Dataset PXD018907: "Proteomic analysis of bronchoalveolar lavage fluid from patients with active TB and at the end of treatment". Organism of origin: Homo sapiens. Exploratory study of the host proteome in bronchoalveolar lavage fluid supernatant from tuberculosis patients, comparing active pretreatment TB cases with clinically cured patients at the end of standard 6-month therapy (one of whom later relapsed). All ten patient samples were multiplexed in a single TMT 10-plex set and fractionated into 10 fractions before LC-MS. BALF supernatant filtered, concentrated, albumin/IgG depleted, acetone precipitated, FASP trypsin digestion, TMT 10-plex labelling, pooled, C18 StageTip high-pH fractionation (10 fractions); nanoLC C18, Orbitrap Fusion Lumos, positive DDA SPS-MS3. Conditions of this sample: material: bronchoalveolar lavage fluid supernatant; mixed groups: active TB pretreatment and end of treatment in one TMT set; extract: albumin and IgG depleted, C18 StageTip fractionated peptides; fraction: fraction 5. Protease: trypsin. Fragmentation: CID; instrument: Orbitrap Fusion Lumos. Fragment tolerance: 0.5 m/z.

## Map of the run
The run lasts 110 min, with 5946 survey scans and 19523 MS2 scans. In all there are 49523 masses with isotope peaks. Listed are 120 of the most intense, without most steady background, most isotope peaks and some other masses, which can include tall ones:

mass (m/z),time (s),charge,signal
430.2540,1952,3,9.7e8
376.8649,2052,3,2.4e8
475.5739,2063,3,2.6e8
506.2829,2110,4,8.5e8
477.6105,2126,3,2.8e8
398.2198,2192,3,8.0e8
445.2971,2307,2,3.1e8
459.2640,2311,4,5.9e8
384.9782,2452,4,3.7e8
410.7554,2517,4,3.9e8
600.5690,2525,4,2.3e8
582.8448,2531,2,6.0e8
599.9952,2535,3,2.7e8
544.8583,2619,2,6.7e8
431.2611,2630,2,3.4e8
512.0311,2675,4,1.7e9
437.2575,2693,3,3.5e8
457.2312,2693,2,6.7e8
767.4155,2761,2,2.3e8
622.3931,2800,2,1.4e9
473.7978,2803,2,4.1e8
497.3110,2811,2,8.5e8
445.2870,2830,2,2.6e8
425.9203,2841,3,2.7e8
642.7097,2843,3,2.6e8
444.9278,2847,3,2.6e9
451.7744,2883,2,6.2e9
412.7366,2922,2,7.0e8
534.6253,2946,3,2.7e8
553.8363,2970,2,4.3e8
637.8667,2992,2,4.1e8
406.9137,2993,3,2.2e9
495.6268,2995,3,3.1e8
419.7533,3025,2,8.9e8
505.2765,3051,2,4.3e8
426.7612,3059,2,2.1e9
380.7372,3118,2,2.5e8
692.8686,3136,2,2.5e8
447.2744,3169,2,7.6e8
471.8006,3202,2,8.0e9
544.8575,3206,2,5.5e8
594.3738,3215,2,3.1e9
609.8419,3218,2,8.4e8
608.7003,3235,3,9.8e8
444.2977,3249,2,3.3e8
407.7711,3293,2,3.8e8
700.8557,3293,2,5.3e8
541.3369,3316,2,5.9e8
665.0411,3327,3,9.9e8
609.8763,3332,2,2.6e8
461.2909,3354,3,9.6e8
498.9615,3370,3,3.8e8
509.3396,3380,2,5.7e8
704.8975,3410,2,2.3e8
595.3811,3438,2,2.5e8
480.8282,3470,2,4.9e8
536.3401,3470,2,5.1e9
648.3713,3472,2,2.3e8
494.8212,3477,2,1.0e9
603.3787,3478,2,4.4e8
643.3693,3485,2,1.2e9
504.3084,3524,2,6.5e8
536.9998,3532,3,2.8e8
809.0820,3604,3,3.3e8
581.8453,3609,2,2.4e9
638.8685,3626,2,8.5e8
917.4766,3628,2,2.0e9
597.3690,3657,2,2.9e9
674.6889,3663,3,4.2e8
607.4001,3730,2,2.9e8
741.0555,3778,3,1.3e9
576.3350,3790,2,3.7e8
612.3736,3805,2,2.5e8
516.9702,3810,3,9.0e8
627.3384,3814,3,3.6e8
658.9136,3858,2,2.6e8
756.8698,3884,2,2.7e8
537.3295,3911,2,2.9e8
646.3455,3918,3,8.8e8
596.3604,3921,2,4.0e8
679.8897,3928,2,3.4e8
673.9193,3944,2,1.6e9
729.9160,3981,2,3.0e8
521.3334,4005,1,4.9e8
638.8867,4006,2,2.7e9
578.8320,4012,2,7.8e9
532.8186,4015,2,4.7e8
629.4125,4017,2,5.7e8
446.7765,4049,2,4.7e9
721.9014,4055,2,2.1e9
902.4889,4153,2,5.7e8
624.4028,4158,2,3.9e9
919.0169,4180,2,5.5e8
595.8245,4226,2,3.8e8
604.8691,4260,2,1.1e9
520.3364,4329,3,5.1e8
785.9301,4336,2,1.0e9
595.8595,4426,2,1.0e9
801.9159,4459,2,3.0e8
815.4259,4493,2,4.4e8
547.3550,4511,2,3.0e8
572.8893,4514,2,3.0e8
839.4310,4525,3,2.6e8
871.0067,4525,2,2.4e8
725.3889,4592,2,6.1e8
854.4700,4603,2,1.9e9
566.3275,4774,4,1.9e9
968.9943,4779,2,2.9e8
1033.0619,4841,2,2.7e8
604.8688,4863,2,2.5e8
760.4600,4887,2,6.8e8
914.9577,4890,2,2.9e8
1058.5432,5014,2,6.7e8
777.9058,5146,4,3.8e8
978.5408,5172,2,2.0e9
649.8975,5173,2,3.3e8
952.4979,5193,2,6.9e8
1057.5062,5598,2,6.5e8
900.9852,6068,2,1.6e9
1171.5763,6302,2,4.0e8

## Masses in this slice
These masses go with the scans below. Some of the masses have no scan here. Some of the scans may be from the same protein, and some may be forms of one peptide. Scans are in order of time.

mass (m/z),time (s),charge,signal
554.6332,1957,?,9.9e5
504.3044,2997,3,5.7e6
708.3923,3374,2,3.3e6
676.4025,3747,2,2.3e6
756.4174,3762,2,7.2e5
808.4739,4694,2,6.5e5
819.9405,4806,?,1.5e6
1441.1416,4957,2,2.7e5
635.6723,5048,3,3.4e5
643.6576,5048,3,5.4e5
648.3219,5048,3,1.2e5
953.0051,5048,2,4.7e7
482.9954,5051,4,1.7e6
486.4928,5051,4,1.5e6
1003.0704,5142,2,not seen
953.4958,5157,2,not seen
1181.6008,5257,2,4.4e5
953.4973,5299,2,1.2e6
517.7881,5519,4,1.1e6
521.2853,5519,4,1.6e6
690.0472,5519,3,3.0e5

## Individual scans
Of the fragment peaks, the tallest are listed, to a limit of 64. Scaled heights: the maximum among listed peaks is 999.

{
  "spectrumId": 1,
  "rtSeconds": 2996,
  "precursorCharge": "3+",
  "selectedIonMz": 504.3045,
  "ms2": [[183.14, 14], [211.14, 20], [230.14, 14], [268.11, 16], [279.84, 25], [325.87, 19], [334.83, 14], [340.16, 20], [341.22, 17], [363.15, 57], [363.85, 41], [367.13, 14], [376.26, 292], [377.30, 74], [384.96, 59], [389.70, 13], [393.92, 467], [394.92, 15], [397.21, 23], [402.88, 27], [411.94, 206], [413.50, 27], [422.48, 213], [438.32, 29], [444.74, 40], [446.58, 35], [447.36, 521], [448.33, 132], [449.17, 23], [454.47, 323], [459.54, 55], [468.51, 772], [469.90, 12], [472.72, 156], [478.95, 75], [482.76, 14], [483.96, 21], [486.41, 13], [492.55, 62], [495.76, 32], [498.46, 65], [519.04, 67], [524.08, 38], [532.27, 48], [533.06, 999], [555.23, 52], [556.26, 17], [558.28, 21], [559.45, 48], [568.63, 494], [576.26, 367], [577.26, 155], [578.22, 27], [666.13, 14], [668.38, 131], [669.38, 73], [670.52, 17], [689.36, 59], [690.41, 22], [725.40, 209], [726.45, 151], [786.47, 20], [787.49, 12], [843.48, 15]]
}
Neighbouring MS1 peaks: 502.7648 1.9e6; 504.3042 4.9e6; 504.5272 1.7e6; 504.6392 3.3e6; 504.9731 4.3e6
Proposed sequence: [+229.1629]-HTSLGPLEAK[+229.1629]
Certainty: 99%
Fragment assignments: y1 (376.26) | y2 (447.36) | y3 (576.26) | y4 (689.36) | y5^2 (393.92) | y6^2 (422.48) | y7^2 (478.95) | b3 (555.23) | b4 (668.38) | b5 (725.40) | b5^2 (363.15) | b6^2 (411.94) | b7^2 (468.51) | b8^2 (533.06) | b9^2 (568.63) | y3-H2O (558.28) | y1 13C (377.30) | y2 13C (448.33) | b3 13C (556.26) | y3 13C (577.26) | b4 13C (669.38) | y4 13C (690.41)

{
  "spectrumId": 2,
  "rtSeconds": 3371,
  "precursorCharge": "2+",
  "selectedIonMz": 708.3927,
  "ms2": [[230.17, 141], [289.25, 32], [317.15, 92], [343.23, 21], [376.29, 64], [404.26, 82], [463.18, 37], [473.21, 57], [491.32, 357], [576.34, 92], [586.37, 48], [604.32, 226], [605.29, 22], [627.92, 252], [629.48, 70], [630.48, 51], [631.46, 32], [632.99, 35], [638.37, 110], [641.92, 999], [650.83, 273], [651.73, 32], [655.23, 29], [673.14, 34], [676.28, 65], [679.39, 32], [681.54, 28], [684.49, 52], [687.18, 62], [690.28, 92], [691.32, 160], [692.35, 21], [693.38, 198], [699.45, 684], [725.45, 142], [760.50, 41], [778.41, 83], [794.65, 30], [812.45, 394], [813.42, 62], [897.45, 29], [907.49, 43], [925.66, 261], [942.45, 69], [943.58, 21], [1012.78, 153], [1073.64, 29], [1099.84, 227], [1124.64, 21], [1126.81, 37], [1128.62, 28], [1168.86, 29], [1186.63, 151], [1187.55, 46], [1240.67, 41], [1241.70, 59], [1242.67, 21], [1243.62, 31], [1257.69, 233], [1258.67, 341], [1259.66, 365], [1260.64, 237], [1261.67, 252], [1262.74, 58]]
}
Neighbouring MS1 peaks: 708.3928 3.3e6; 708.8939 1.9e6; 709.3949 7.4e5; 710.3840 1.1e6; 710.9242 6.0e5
Proposed sequence: [+229.1629]-SSSISSFK[+229.1629]D
Certainty: 99%
Fragment assignments: y3 (638.37) | y4 (725.45) | y5 (812.45) | y6 (925.66) | b1 (317.15) | b2 (404.26) | b4 (604.32) | b5 (691.32) | b6 (778.41) | b8^2 (641.92) | b4-H2O (586.37) | b6-H2O (760.50) | a1 (289.25) | a2 (376.29) | a4 (576.34) | y2 or b3 (491.32) | parent-H2O^2 (699.45) | b4 13C (605.29) | b5 13C (692.35) | y5 13C (813.42)

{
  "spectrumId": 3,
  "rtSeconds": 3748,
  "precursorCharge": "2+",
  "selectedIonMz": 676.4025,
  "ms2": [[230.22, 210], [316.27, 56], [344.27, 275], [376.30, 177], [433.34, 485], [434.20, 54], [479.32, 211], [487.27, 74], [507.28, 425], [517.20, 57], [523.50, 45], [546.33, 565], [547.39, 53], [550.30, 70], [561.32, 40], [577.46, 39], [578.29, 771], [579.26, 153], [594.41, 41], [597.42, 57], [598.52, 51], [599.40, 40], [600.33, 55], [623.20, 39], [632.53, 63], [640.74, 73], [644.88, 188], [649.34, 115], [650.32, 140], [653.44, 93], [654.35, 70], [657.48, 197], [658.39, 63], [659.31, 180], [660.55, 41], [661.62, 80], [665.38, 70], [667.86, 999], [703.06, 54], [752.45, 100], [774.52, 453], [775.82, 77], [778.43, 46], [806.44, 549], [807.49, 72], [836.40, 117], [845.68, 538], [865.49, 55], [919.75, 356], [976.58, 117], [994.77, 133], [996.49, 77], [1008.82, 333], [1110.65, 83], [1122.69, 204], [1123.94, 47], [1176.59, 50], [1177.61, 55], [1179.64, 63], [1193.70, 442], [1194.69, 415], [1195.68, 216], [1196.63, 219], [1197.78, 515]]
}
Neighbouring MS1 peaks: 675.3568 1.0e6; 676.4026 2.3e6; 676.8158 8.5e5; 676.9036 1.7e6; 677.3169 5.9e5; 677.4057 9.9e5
Proposed sequence: [+229.1629]-NYAVELGK[+229.1629]
Certainty: 99%
Fragment assignments: y1 (376.30) | y2 (433.34) | y3 (546.33) | y5 (774.52) | y6 (845.68) | b1 (344.27) | b2 (507.28) | b3 (578.29) | b5 (806.44) | b7 (976.58) | y4-H2O (657.48) | b3-NH3 (561.32) | b4-H2O (659.31) | a1 (316.27) | a2 (479.32) | a3 (550.30) | a5 (778.43) | y2 13C (434.20) | y3 13C (547.39) | b3 13C (579.26) | b5 13C (807.49)

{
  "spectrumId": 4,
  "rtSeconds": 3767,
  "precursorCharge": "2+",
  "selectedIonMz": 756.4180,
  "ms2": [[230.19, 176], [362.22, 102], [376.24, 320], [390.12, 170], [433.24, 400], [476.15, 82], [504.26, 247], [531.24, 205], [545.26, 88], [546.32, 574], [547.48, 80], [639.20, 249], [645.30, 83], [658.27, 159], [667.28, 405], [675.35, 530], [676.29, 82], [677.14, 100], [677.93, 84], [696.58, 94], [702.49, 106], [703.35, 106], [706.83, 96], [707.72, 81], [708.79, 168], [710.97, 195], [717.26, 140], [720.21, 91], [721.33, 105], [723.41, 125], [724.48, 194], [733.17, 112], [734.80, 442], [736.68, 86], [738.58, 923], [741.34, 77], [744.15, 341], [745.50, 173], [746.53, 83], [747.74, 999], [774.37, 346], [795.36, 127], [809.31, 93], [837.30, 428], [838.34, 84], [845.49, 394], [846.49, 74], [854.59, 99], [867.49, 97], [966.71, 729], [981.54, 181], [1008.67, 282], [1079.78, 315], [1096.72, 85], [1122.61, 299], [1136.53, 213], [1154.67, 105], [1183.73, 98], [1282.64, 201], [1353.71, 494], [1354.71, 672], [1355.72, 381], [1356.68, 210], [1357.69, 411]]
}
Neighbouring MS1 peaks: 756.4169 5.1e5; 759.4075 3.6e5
Relative to scan 3, this peptide measures about 160.03 Da heavier. Shared peaks include scan 3's y1, y2, y3, y5 and y6. Shifted by that mass: scan 3's b1 to 504.26 (b2 here), b2 to 667.28 (b3 here), b7 to 1136.53 (b8 here).
Proposed sequence: [+229.1629]-C[+57.0215]NYAVELGK[+229.1629]
Certainty: 99%
Fragment assignments: y1 (376.24) | y2 (433.24) | y3 (546.32) | y4 (675.35) | y5 (774.37) | y6 (845.49) | y7 (1008.67) | y8 (1122.61) | b1 (390.12) | b2 (504.26) | b3 (667.28) | b5 (837.30) | b8 (1136.53) | b4-H2O (720.21) | b4-NH3 (721.33) | a1 (362.22) | a2 (476.15) | a3 (639.20) | parent-H2O^2 (747.74) | y3 13C (547.48) | y4 13C (676.29) | b5 13C (838.34) | y6 13C (846.49)

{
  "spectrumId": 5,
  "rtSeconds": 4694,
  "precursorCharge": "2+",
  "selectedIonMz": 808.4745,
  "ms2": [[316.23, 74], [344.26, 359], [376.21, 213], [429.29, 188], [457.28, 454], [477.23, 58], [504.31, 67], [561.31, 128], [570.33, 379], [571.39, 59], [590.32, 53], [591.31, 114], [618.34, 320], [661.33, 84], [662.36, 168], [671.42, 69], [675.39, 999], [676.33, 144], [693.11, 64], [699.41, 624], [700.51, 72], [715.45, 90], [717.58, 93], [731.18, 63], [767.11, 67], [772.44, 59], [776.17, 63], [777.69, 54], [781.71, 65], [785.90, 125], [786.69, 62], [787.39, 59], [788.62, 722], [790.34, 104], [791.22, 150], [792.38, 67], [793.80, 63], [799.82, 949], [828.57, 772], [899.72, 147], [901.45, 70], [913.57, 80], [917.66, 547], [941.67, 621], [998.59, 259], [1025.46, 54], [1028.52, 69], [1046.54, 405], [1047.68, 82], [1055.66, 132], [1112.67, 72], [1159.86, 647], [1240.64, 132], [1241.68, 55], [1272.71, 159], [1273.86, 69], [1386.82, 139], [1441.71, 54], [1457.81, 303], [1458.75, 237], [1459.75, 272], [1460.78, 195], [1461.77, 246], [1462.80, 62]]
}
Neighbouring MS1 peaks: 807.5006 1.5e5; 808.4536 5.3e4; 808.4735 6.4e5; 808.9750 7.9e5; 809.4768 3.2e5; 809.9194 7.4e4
Proposed sequence: [+229.1629]-NILEEIGGGQK[+229.1629]
Certainty: 99%
Fragment assignments: y1 (376.21) | y2 (504.31) | y3 (561.31) | y4 (618.34) | y5 (675.39) | y6 (788.62) | y7 (917.66) | y8 (1046.54) | y9 (1159.86) | y10 (1272.71) | b1 (344.26) | b2 (457.28) | b3 (570.33) | b4 (699.41) | b5 (828.57) | b6 (941.67) | b7 (998.59) | b8 (1055.66) | b9 (1112.67) | b10 (1240.64) | y8-H2O (1028.52) | a1 (316.23) | a2 (429.29) | a4 (671.42) | a6 (913.57) | parent-H2O^2 (799.82) | b3 13C (571.39) | y5 13C (676.33) | b4 13C (700.51) | y8 13C (1047.68) | b10 13C (1241.68) | y10 13C (1273.86)

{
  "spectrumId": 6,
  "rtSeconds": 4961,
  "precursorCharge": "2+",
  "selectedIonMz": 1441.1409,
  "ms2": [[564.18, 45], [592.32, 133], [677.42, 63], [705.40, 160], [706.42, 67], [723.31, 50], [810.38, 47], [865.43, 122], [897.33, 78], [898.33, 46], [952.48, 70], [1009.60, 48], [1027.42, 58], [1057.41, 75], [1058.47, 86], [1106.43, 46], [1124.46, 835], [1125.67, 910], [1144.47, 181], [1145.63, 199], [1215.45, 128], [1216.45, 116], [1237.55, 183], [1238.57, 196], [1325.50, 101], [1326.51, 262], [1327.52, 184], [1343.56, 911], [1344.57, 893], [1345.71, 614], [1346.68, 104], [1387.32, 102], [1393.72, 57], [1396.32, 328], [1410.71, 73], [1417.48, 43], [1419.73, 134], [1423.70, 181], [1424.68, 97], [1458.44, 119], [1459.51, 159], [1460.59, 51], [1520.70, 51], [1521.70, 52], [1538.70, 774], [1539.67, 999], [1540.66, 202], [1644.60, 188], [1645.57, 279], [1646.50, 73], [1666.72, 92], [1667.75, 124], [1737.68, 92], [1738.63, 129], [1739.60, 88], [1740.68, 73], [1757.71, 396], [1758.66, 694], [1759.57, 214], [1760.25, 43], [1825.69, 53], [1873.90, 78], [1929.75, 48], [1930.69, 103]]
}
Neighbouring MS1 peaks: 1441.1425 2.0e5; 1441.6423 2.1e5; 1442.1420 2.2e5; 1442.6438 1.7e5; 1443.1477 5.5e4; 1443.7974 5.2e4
Proposed sequence: [+229.1629]-FGGTIC[+57.0215]SGDIWDQASC[+57.0215]SSSTTC[+57.0215]VR
Certainty: 99%
Fragment assignments: y6 (723.31) | y7 (810.38) | y8 (897.33) | y9 (1057.41) | y10 (1144.47) | y11 (1215.45) | y12 (1343.56) | y13 (1458.44) | y14 (1644.60) | y15 (1757.71) | y17 (1929.75) | y20^2 (1145.63) | b4 (592.32) | b5 (705.40) | b6 (865.43) | b7 (952.48) | b8 (1009.60) | b9 (1124.46) | b10 (1237.55) | b11 (1423.70) | b12 (1538.70) | b13 (1666.72) | b14 (1737.68) | y12-H2O (1325.50) | y12-NH3 (1326.51) | b9-H2O (1106.43) | b12-H2O (1520.70) | a4 (564.18) | a5 (677.42) | b5 13C (706.42) | y8 13C (898.33) | y11 13C (1216.45) | y12-NH3 13C (1327.52) | y12 13C (1344.57) | b11 13C (1424.68)

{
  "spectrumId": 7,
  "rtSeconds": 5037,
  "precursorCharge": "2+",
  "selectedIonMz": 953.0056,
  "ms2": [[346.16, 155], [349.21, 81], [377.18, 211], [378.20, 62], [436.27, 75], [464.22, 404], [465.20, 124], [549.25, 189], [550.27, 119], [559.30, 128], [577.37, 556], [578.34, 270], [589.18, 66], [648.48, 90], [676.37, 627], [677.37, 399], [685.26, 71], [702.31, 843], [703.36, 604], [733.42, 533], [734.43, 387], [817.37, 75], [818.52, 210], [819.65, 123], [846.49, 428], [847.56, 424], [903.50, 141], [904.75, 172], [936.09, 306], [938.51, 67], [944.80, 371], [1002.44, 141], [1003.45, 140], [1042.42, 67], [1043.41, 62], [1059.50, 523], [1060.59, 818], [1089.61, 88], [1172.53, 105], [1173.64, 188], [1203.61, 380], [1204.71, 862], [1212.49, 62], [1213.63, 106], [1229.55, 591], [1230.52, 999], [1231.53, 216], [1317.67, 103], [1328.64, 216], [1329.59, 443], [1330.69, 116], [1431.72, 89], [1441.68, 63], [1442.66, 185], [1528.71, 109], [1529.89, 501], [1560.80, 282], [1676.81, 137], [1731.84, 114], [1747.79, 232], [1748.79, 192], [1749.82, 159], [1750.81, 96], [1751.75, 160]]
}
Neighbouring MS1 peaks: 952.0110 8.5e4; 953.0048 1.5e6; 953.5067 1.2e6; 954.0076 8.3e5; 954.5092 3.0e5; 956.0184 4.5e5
Proposed sequence: [+229.1629]-FSLVGIGGQDLNEGNR
Certainty: 99%
Fragment assignments: y3 (346.16) | y5 (589.18) | y6 (702.31) | y7 (817.37) | y9 (1002.44) | y10 (1059.50) | y11 (1172.53) | y12 (1229.55) | y13 (1328.64) | y14 (1441.68) | y15 (1528.71) | b1 (377.18) | b2 (464.22) | b3 (577.37) | b4 (676.37) | b5 (733.42) | b6 (846.49) | b7 (903.50) | b10 (1203.61) | y6-NH3 (685.26) | y10-NH3 (1042.42) | y12-NH3 (1212.49) | b3-H2O (559.30) | a1 (349.21) | a2 (436.27) | a3 (549.25) | a4 (648.48) | a6 (818.52) | parent-NH3^2 (944.80) | b1 13C (378.20) | b2 13C (465.20) | b3 13C (578.34)

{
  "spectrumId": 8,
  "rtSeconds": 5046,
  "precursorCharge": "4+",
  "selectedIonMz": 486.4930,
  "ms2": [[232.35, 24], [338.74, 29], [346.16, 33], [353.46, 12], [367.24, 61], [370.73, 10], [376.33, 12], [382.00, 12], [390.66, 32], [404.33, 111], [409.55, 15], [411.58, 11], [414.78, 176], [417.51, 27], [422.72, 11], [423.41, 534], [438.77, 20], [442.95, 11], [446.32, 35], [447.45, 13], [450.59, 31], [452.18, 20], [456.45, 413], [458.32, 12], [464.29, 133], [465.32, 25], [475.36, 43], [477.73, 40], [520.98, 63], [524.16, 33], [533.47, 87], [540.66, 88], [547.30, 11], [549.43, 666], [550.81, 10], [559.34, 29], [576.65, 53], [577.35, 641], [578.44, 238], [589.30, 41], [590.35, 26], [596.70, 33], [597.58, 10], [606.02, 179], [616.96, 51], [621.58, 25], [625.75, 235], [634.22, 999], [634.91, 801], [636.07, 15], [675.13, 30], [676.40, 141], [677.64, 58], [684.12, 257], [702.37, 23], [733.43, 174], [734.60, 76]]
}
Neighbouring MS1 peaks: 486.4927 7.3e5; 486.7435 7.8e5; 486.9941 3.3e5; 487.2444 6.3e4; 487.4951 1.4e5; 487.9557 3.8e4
Relative to scan 7, the neutral mass is about 37.95 Da heavier. The peaks in common include that scan's b2, b3, b4, b5, y3, y5 and y6.
Proposed sequence: [+229.1629]-FSLVGIGGQDLNEGNR, carrying a calcium ion in place of two protons (+37.947 Da) at an undetermined site
Certainty: 90%
Fragment assignments: y3 (346.16) | y4 (475.36) | y5 (589.30) | y6 (702.37) | y11^2 (606.02) | y12^2 (634.22) | y13^2 (684.12) | b2 (464.29) | b3 (577.35) | b4 (676.40) | b5 (733.43) | b2-H2O (446.32) | b3-H2O (559.34) | y10^2 or a3 (549.43) | y12-NH3^2 or y12-H2O^2 (625.75) | b2-H2O 13C (447.45) | b2 13C (465.32) | b3 13C (578.44) | b5 13C (734.60)

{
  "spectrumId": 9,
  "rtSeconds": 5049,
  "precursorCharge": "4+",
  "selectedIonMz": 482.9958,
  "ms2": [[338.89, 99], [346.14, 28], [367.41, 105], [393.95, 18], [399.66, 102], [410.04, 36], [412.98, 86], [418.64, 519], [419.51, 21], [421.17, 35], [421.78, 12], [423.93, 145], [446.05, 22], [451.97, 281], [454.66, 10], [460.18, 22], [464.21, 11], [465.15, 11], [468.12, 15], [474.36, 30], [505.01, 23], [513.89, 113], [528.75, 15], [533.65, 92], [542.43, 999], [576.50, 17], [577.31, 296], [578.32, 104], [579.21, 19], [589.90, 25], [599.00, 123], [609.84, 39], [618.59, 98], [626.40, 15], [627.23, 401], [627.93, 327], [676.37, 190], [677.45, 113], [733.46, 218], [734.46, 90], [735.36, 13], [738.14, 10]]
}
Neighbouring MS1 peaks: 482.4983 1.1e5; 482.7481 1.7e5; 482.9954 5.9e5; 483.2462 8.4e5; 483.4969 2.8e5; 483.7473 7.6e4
Compared with scan 7, the neutral mass is about 23.96 Da heavier. Recurring here: that scan's b3, b4 and y3.
Proposed sequence: [+229.1629]-FSLVGIGGQDLNEGNR and an aluminium ion in place of three protons (+23.958 Da), position not fixed by the fragments
Certainty: 90%
Fragment assignments: y3 (346.14) | y7^2 (421.17) | y9^2 (513.89) | y10^2 (542.43) | y11^2 (599.00) | y12^2 (627.23) | b3 (577.31) | b4 (676.37) | y11-H2O^2 (589.90) | b5 or y14^2 (733.46) | b3 13C (578.32)

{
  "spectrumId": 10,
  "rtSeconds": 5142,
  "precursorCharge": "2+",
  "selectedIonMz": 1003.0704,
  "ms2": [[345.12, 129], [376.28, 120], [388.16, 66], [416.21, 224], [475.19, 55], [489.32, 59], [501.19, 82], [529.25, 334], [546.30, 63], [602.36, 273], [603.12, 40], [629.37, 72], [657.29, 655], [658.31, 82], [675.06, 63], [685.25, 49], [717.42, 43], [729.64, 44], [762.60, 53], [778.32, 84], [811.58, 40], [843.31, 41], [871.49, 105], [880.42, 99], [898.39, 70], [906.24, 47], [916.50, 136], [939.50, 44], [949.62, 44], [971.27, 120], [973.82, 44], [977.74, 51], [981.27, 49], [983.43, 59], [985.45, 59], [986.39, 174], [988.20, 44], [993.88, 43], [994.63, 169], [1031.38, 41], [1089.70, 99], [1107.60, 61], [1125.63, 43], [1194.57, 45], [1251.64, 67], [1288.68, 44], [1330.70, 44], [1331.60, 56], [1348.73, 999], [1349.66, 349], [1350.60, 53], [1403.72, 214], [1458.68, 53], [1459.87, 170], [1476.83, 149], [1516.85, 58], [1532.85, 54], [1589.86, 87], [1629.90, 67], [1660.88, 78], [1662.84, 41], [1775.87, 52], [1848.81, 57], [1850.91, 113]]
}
Proposed sequence: [+229.1629]-DAIQPGSINYDLLK[+229.1629]
Certainty: 99%
Fragment assignments: y1 (376.28) | y2 (489.32) | y3 (602.36) | y4 (717.42) | y8 (1194.57) | y9 (1251.64) | y10 (1348.73) | y10^2 (675.06) | y11 (1476.83) | y12 (1589.86) | y13 (1660.88) | b1 (345.12) | b2 (416.21) | b3 (529.25) | b4 (657.29) | b7 (898.39) | b9 (1125.63) | b10 (1288.68) | b11 (1403.72) | b12 (1516.85) | b13 (1629.90) | y7-H2O (1089.70) | y10-H2O (1330.70) | y10-NH3 (1331.60) | y11-H2O (1458.68) | a2 (388.16) | a3 (501.19) | a4 (629.37) | a8 (983.43) | y5 or b7-H2O (880.42) | b4 13C (658.31) | y10 13C (1349.66)

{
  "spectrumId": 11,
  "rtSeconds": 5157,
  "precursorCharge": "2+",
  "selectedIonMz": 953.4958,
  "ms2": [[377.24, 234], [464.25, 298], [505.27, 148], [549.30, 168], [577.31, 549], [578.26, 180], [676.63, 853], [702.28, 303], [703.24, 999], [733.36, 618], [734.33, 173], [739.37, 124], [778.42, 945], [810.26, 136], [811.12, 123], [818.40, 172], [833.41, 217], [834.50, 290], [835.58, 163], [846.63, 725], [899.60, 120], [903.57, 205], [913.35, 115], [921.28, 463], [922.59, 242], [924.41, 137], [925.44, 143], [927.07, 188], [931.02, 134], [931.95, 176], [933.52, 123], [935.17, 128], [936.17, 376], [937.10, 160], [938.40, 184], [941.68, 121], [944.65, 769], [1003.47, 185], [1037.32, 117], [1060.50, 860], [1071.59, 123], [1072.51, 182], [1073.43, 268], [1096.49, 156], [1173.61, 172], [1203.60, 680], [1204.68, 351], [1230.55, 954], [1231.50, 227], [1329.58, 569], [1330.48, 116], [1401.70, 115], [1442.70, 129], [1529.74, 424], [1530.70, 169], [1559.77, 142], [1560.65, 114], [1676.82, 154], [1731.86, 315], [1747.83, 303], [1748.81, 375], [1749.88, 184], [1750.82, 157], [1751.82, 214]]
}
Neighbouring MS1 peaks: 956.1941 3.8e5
Compared with scan 7, the neutral mass is about 0.98 Da heavier. Recurring here: that scan's b1, b2, b3, b5, b6, b7 and b10.
Proposed sequence: [+229.1629]-FSLVGIGGQDLNEGN[+0.9840]R
Certainty: 75%
Also possible: [+229.1629]-FSLVGIGGQDLN[+0.9840]EGNR (15%)
Positional isomers that this scan does not fully resolve.
Fragment assignments under the best match: y6 (703.24) | y7 (818.40) | y9 (1003.47) | y10 (1060.50) | y11 (1173.61) | y12 (1230.55) | y13 (1329.58) | y14 (1442.70) | y15 (1529.74) | b1 (377.24) | b2 (464.25) | b3 (577.31) | b5 (733.36) | b6 (846.63) | b7 (903.57) | b10 (1203.60) | b13 (1559.77) | b15 (1731.86) | b9-NH3 (1071.59) | a3 (549.30) | parent-H2O^2 (944.65) | b3 13C (578.26) | b5 13C (734.33) | b10 13C (1204.68) | y12 13C (1231.50) | y13 13C (1330.48) | y15 13C (1530.70) | b13 13C (1560.65)

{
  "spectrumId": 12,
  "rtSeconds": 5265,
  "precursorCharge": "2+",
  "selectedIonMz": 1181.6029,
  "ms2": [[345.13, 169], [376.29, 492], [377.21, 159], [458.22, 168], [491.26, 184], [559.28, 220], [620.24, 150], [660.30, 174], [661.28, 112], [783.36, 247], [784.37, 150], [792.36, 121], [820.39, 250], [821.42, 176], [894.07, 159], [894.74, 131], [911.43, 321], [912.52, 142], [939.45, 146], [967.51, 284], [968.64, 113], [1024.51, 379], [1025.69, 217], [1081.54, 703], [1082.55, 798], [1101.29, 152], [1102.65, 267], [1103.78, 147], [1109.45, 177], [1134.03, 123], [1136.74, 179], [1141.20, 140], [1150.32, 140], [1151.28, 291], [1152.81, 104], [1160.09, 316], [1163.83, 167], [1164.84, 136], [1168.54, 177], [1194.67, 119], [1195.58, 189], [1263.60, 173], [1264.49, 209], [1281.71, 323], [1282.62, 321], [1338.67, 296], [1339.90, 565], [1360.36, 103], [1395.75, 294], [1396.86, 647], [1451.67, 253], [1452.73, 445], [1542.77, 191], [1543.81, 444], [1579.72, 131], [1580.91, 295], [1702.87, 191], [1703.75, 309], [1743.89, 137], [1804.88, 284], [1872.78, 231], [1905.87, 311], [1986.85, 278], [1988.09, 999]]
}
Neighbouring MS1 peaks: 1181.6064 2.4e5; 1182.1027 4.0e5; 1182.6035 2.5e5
Proposed sequence: [+229.1629]-DITTC[+57.0215]FGGSLGIQYEDK[+229.1629]
Certainty: 99%
Fragment assignments: y1 (376.29) | y2 (491.26) | y3 (620.24) | y4 (783.36) | y5 (911.43) | y8 (1194.67) | y9 (1281.71) | y11 (1395.75) | y12 (1542.77) | y13 (1702.87) | b1 (345.13) | b2 (458.22) | b3 (559.28) | b4 (660.30) | b5 (820.39) | b6 (967.51) | b9 (1168.54) | b12 (1451.67) | b13 (1579.72) | b16 (1986.85) | b10-H2O (1263.60) | a5 (792.36) | a6 (939.45) | y6 or b7 (1024.51) | y7 or b8 (1081.54) | y10 or b11 (1338.67) | y1 13C (377.21) | y4 13C (784.37) | y5 13C (912.52) | b6 13C (968.64) | y9 13C (1282.62)

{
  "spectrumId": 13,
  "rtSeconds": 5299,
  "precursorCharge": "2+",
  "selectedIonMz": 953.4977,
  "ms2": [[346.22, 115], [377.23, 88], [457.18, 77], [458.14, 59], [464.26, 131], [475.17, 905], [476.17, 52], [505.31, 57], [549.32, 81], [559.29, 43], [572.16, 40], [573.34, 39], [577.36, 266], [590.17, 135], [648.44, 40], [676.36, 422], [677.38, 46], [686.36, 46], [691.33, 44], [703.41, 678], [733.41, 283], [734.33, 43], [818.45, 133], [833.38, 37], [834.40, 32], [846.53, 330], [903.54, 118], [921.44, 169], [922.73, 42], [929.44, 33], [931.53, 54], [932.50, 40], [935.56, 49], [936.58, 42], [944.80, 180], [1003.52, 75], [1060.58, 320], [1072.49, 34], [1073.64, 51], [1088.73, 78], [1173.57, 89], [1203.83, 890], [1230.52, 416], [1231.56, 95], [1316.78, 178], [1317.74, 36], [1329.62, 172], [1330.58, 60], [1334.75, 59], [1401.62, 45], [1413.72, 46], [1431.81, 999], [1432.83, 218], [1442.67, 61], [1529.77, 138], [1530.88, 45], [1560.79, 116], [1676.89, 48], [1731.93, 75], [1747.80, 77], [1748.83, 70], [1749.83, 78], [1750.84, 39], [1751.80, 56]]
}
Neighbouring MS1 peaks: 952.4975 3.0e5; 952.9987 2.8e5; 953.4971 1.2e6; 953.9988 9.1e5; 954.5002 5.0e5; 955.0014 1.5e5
Compared with scan 7, this peptide measures about 0.98 Da heavier. The peaks in common include that scan's b2, b3, b4, b5, b6, b7, b10 and y3.
Proposed sequence: [+229.1629]-FSLVGIGGQDLN[+0.9840]EGNR
Certainty: 99%
Fragment assignments: y3 (346.22) | y4 (475.17) | y5 (590.17) | y6 (703.41) | y7 (818.45) | y9 (1003.52) | y10 (1060.58) | y11 (1173.57) | y12 (1230.52) | y13 (1329.62) | y14 (1442.67) | y15 (1529.77) | b1 (377.23) | b2 (464.26) | b3 (577.36) | b4 (676.36) | b5 (733.41) | b6 (846.53) | b7 (903.54) | b9 (1088.73) | b10 (1203.83) | b11 (1316.78) | b12 (1431.81) | b13 (1560.79) | b15 (1731.93) | y4-H2O (457.18) | y5-H2O (572.16) | y6-NH3 (686.36) | y8-NH3 (929.44) | b3-H2O (559.29) | b12-H2O (1413.72) | a3 (549.32) | a4 (648.44) | parent-H2O^2 (944.80) | y4 13C (476.17) | b4 13C (677.38) | b5 13C (734.33) | y12 13C (1231.56) | b11 13C (1317.74) | y13 13C (1330.58) | b12 13C (1432.83) | y15 13C (1530.88)

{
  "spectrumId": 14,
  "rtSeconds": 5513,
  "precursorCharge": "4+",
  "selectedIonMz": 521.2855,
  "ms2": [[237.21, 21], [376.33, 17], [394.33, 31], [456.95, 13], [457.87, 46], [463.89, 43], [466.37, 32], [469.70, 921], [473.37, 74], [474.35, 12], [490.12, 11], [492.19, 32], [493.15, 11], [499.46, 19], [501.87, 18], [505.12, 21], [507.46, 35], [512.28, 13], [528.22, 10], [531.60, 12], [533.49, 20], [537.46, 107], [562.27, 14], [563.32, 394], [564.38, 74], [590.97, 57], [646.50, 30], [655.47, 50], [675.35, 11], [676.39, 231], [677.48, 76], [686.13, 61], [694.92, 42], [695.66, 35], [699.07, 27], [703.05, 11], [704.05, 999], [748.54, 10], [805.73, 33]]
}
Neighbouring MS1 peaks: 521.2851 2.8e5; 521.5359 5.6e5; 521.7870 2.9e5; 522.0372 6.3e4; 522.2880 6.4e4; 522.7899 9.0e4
Proposed sequence: [+229.1629]-VYALPEDLVEVNPK[+229.1629] plus a calcium ion in place of two protons (+37.947 Da), site not determined
Certainty: 90%
Fragment assignments: y2 (473.37) | y2^2 (237.21) | y7^2 (533.49) | y8^2 (590.97) | y9^2 (655.47) | y10^2 (704.05) | b2 (492.19) | b3 (563.32) | b4 (676.39) | b10^2 (699.07) | y2 13C (474.35) | b2 13C (493.15) | b3 13C (564.38) | b4 13C (677.48)

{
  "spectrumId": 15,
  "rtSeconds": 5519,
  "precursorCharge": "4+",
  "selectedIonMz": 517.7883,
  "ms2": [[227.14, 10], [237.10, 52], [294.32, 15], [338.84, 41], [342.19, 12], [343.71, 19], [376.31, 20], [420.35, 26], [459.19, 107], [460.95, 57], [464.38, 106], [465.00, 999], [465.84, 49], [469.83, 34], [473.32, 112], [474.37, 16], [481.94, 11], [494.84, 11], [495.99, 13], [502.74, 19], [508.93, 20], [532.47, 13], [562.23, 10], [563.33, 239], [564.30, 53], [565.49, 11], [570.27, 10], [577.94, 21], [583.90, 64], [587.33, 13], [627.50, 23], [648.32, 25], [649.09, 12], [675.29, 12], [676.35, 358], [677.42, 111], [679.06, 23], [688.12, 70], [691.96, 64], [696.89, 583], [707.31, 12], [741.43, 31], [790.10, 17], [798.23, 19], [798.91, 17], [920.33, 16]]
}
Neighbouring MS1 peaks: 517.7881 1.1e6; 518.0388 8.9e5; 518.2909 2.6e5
Compared with scan 14, this peptide measures about 13.99 Da lighter. Recurring here: scan 14's b3, b4, y2 and y2^2. Shifted by that mass, divided by the ion's charge: scan 14's b10^2 to 691.96, y8^2 to 583.90, y10^2 to 696.89.
Proposed sequence: [+229.1629]-VYALPEDLVEVNPK[+229.1629] with an aluminium ion in place of three protons (+23.958 Da) (unlocalised)
Certainty: 90%
Fragment assignments: y2 (473.32) | y2^2 (237.10) | y5^2 (420.35) | y6^2 (469.83) | y8^2 (583.90) | y10^2 (696.89) | b3 (563.33) | b4 (676.35) | b10^2 (691.96) | b11^2 (741.43) | a2 (464.38) | y2 13C (474.37) | b3 13C (564.30) | b4 13C (677.42)

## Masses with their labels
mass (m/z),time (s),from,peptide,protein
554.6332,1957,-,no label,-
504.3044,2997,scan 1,[+229.1629]-HTSLGPLEAK[+229.1629],C8A
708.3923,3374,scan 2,[+229.1629]-SSSISSFK[+229.1629]D,LCP1
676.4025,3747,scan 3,[+229.1629]-NYAVELGK[+229.1629],LCP1 (or a close relative)
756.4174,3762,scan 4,[+229.1629]-C[+57.0215]NYAVELGK[+229.1629],LCP1 (or a close relative)
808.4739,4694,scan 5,[+229.1629]-NILEEIGGGQK[+229.1629],LCP1
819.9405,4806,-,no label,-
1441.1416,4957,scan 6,[+229.1629]-FGGTIC[+57.0215]SGDIWDQASC[+57.0215]SSSTTC[+57.0215]VR,C8A
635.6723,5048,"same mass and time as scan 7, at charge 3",[+229.1629]-FSLVGIGGQDLNEGNR,LCP1
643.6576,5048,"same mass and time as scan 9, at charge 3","[+229.1629]-FSLVGIGGQDLNEGNR and an aluminium ion in place of three protons (+23.958 Da), position not fixed by the fragments",LCP1
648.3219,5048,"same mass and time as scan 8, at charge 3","[+229.1629]-FSLVGIGGQDLNEGNR, carrying a calcium ion in place of two protons (+37.947 Da) at an undetermined site",LCP1
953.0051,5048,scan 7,[+229.1629]-FSLVGIGGQDLNEGNR,LCP1
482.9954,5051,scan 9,"[+229.1629]-FSLVGIGGQDLNEGNR, carrying an aluminium ion in place of three protons (+23.958 Da) at an undetermined site",LCP1
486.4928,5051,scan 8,"[+229.1629]-FSLVGIGGQDLNEGNR and a calcium ion in place of two protons (+37.947 Da), position not fixed by the fragments",LCP1
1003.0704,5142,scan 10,[+229.1629]-DAIQPGSINYDLLK[+229.1629],LCP1
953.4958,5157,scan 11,[+229.1629]-FSLVGIGGQDLNEGN[+0.9840]R (site uncertain),LCP1
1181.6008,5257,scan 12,[+229.1629]-DITTC[+57.0215]FGGSLGIQYEDK[+229.1629],C8A
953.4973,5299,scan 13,[+229.1629]-FSLVGIGGQDLN[+0.9840]EGNR,LCP1
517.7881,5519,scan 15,"[+229.1629]-VYALPEDLVEVNPK[+229.1629] and an aluminium ion in place of three protons (+23.958 Da), position not fixed by the fragments",LCP1
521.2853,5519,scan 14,[+229.1629]-VYALPEDLVEVNPK[+229.1629] + a calcium ion in place of two protons (+37.947 Da) (site open),LCP1
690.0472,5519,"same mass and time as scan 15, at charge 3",[+229.1629]-VYALPEDLVEVNPK[+229.1629] + an aluminium ion in place of three protons (+23.958 Da) (site open),LCP1

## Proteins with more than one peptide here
- Scans 1, 6 and 12: 3 peptides of Complement component C8 alpha chain (C8A, P07357). These scans cover residues 69-92, 371-387 and 470-479 of its 584 residues.
- Scans 2, 3, 4, 5, 7, 8, 9, 10, 11, 13, 14 and 15: 7 peptides of Plastin-2 (LCP1, P13796). These scans cover residues 460-468, 473-488, 505-515, 535-543, 557-570 and 597-610 of its 627 residues. 2 of the peptides could also come from a close relative.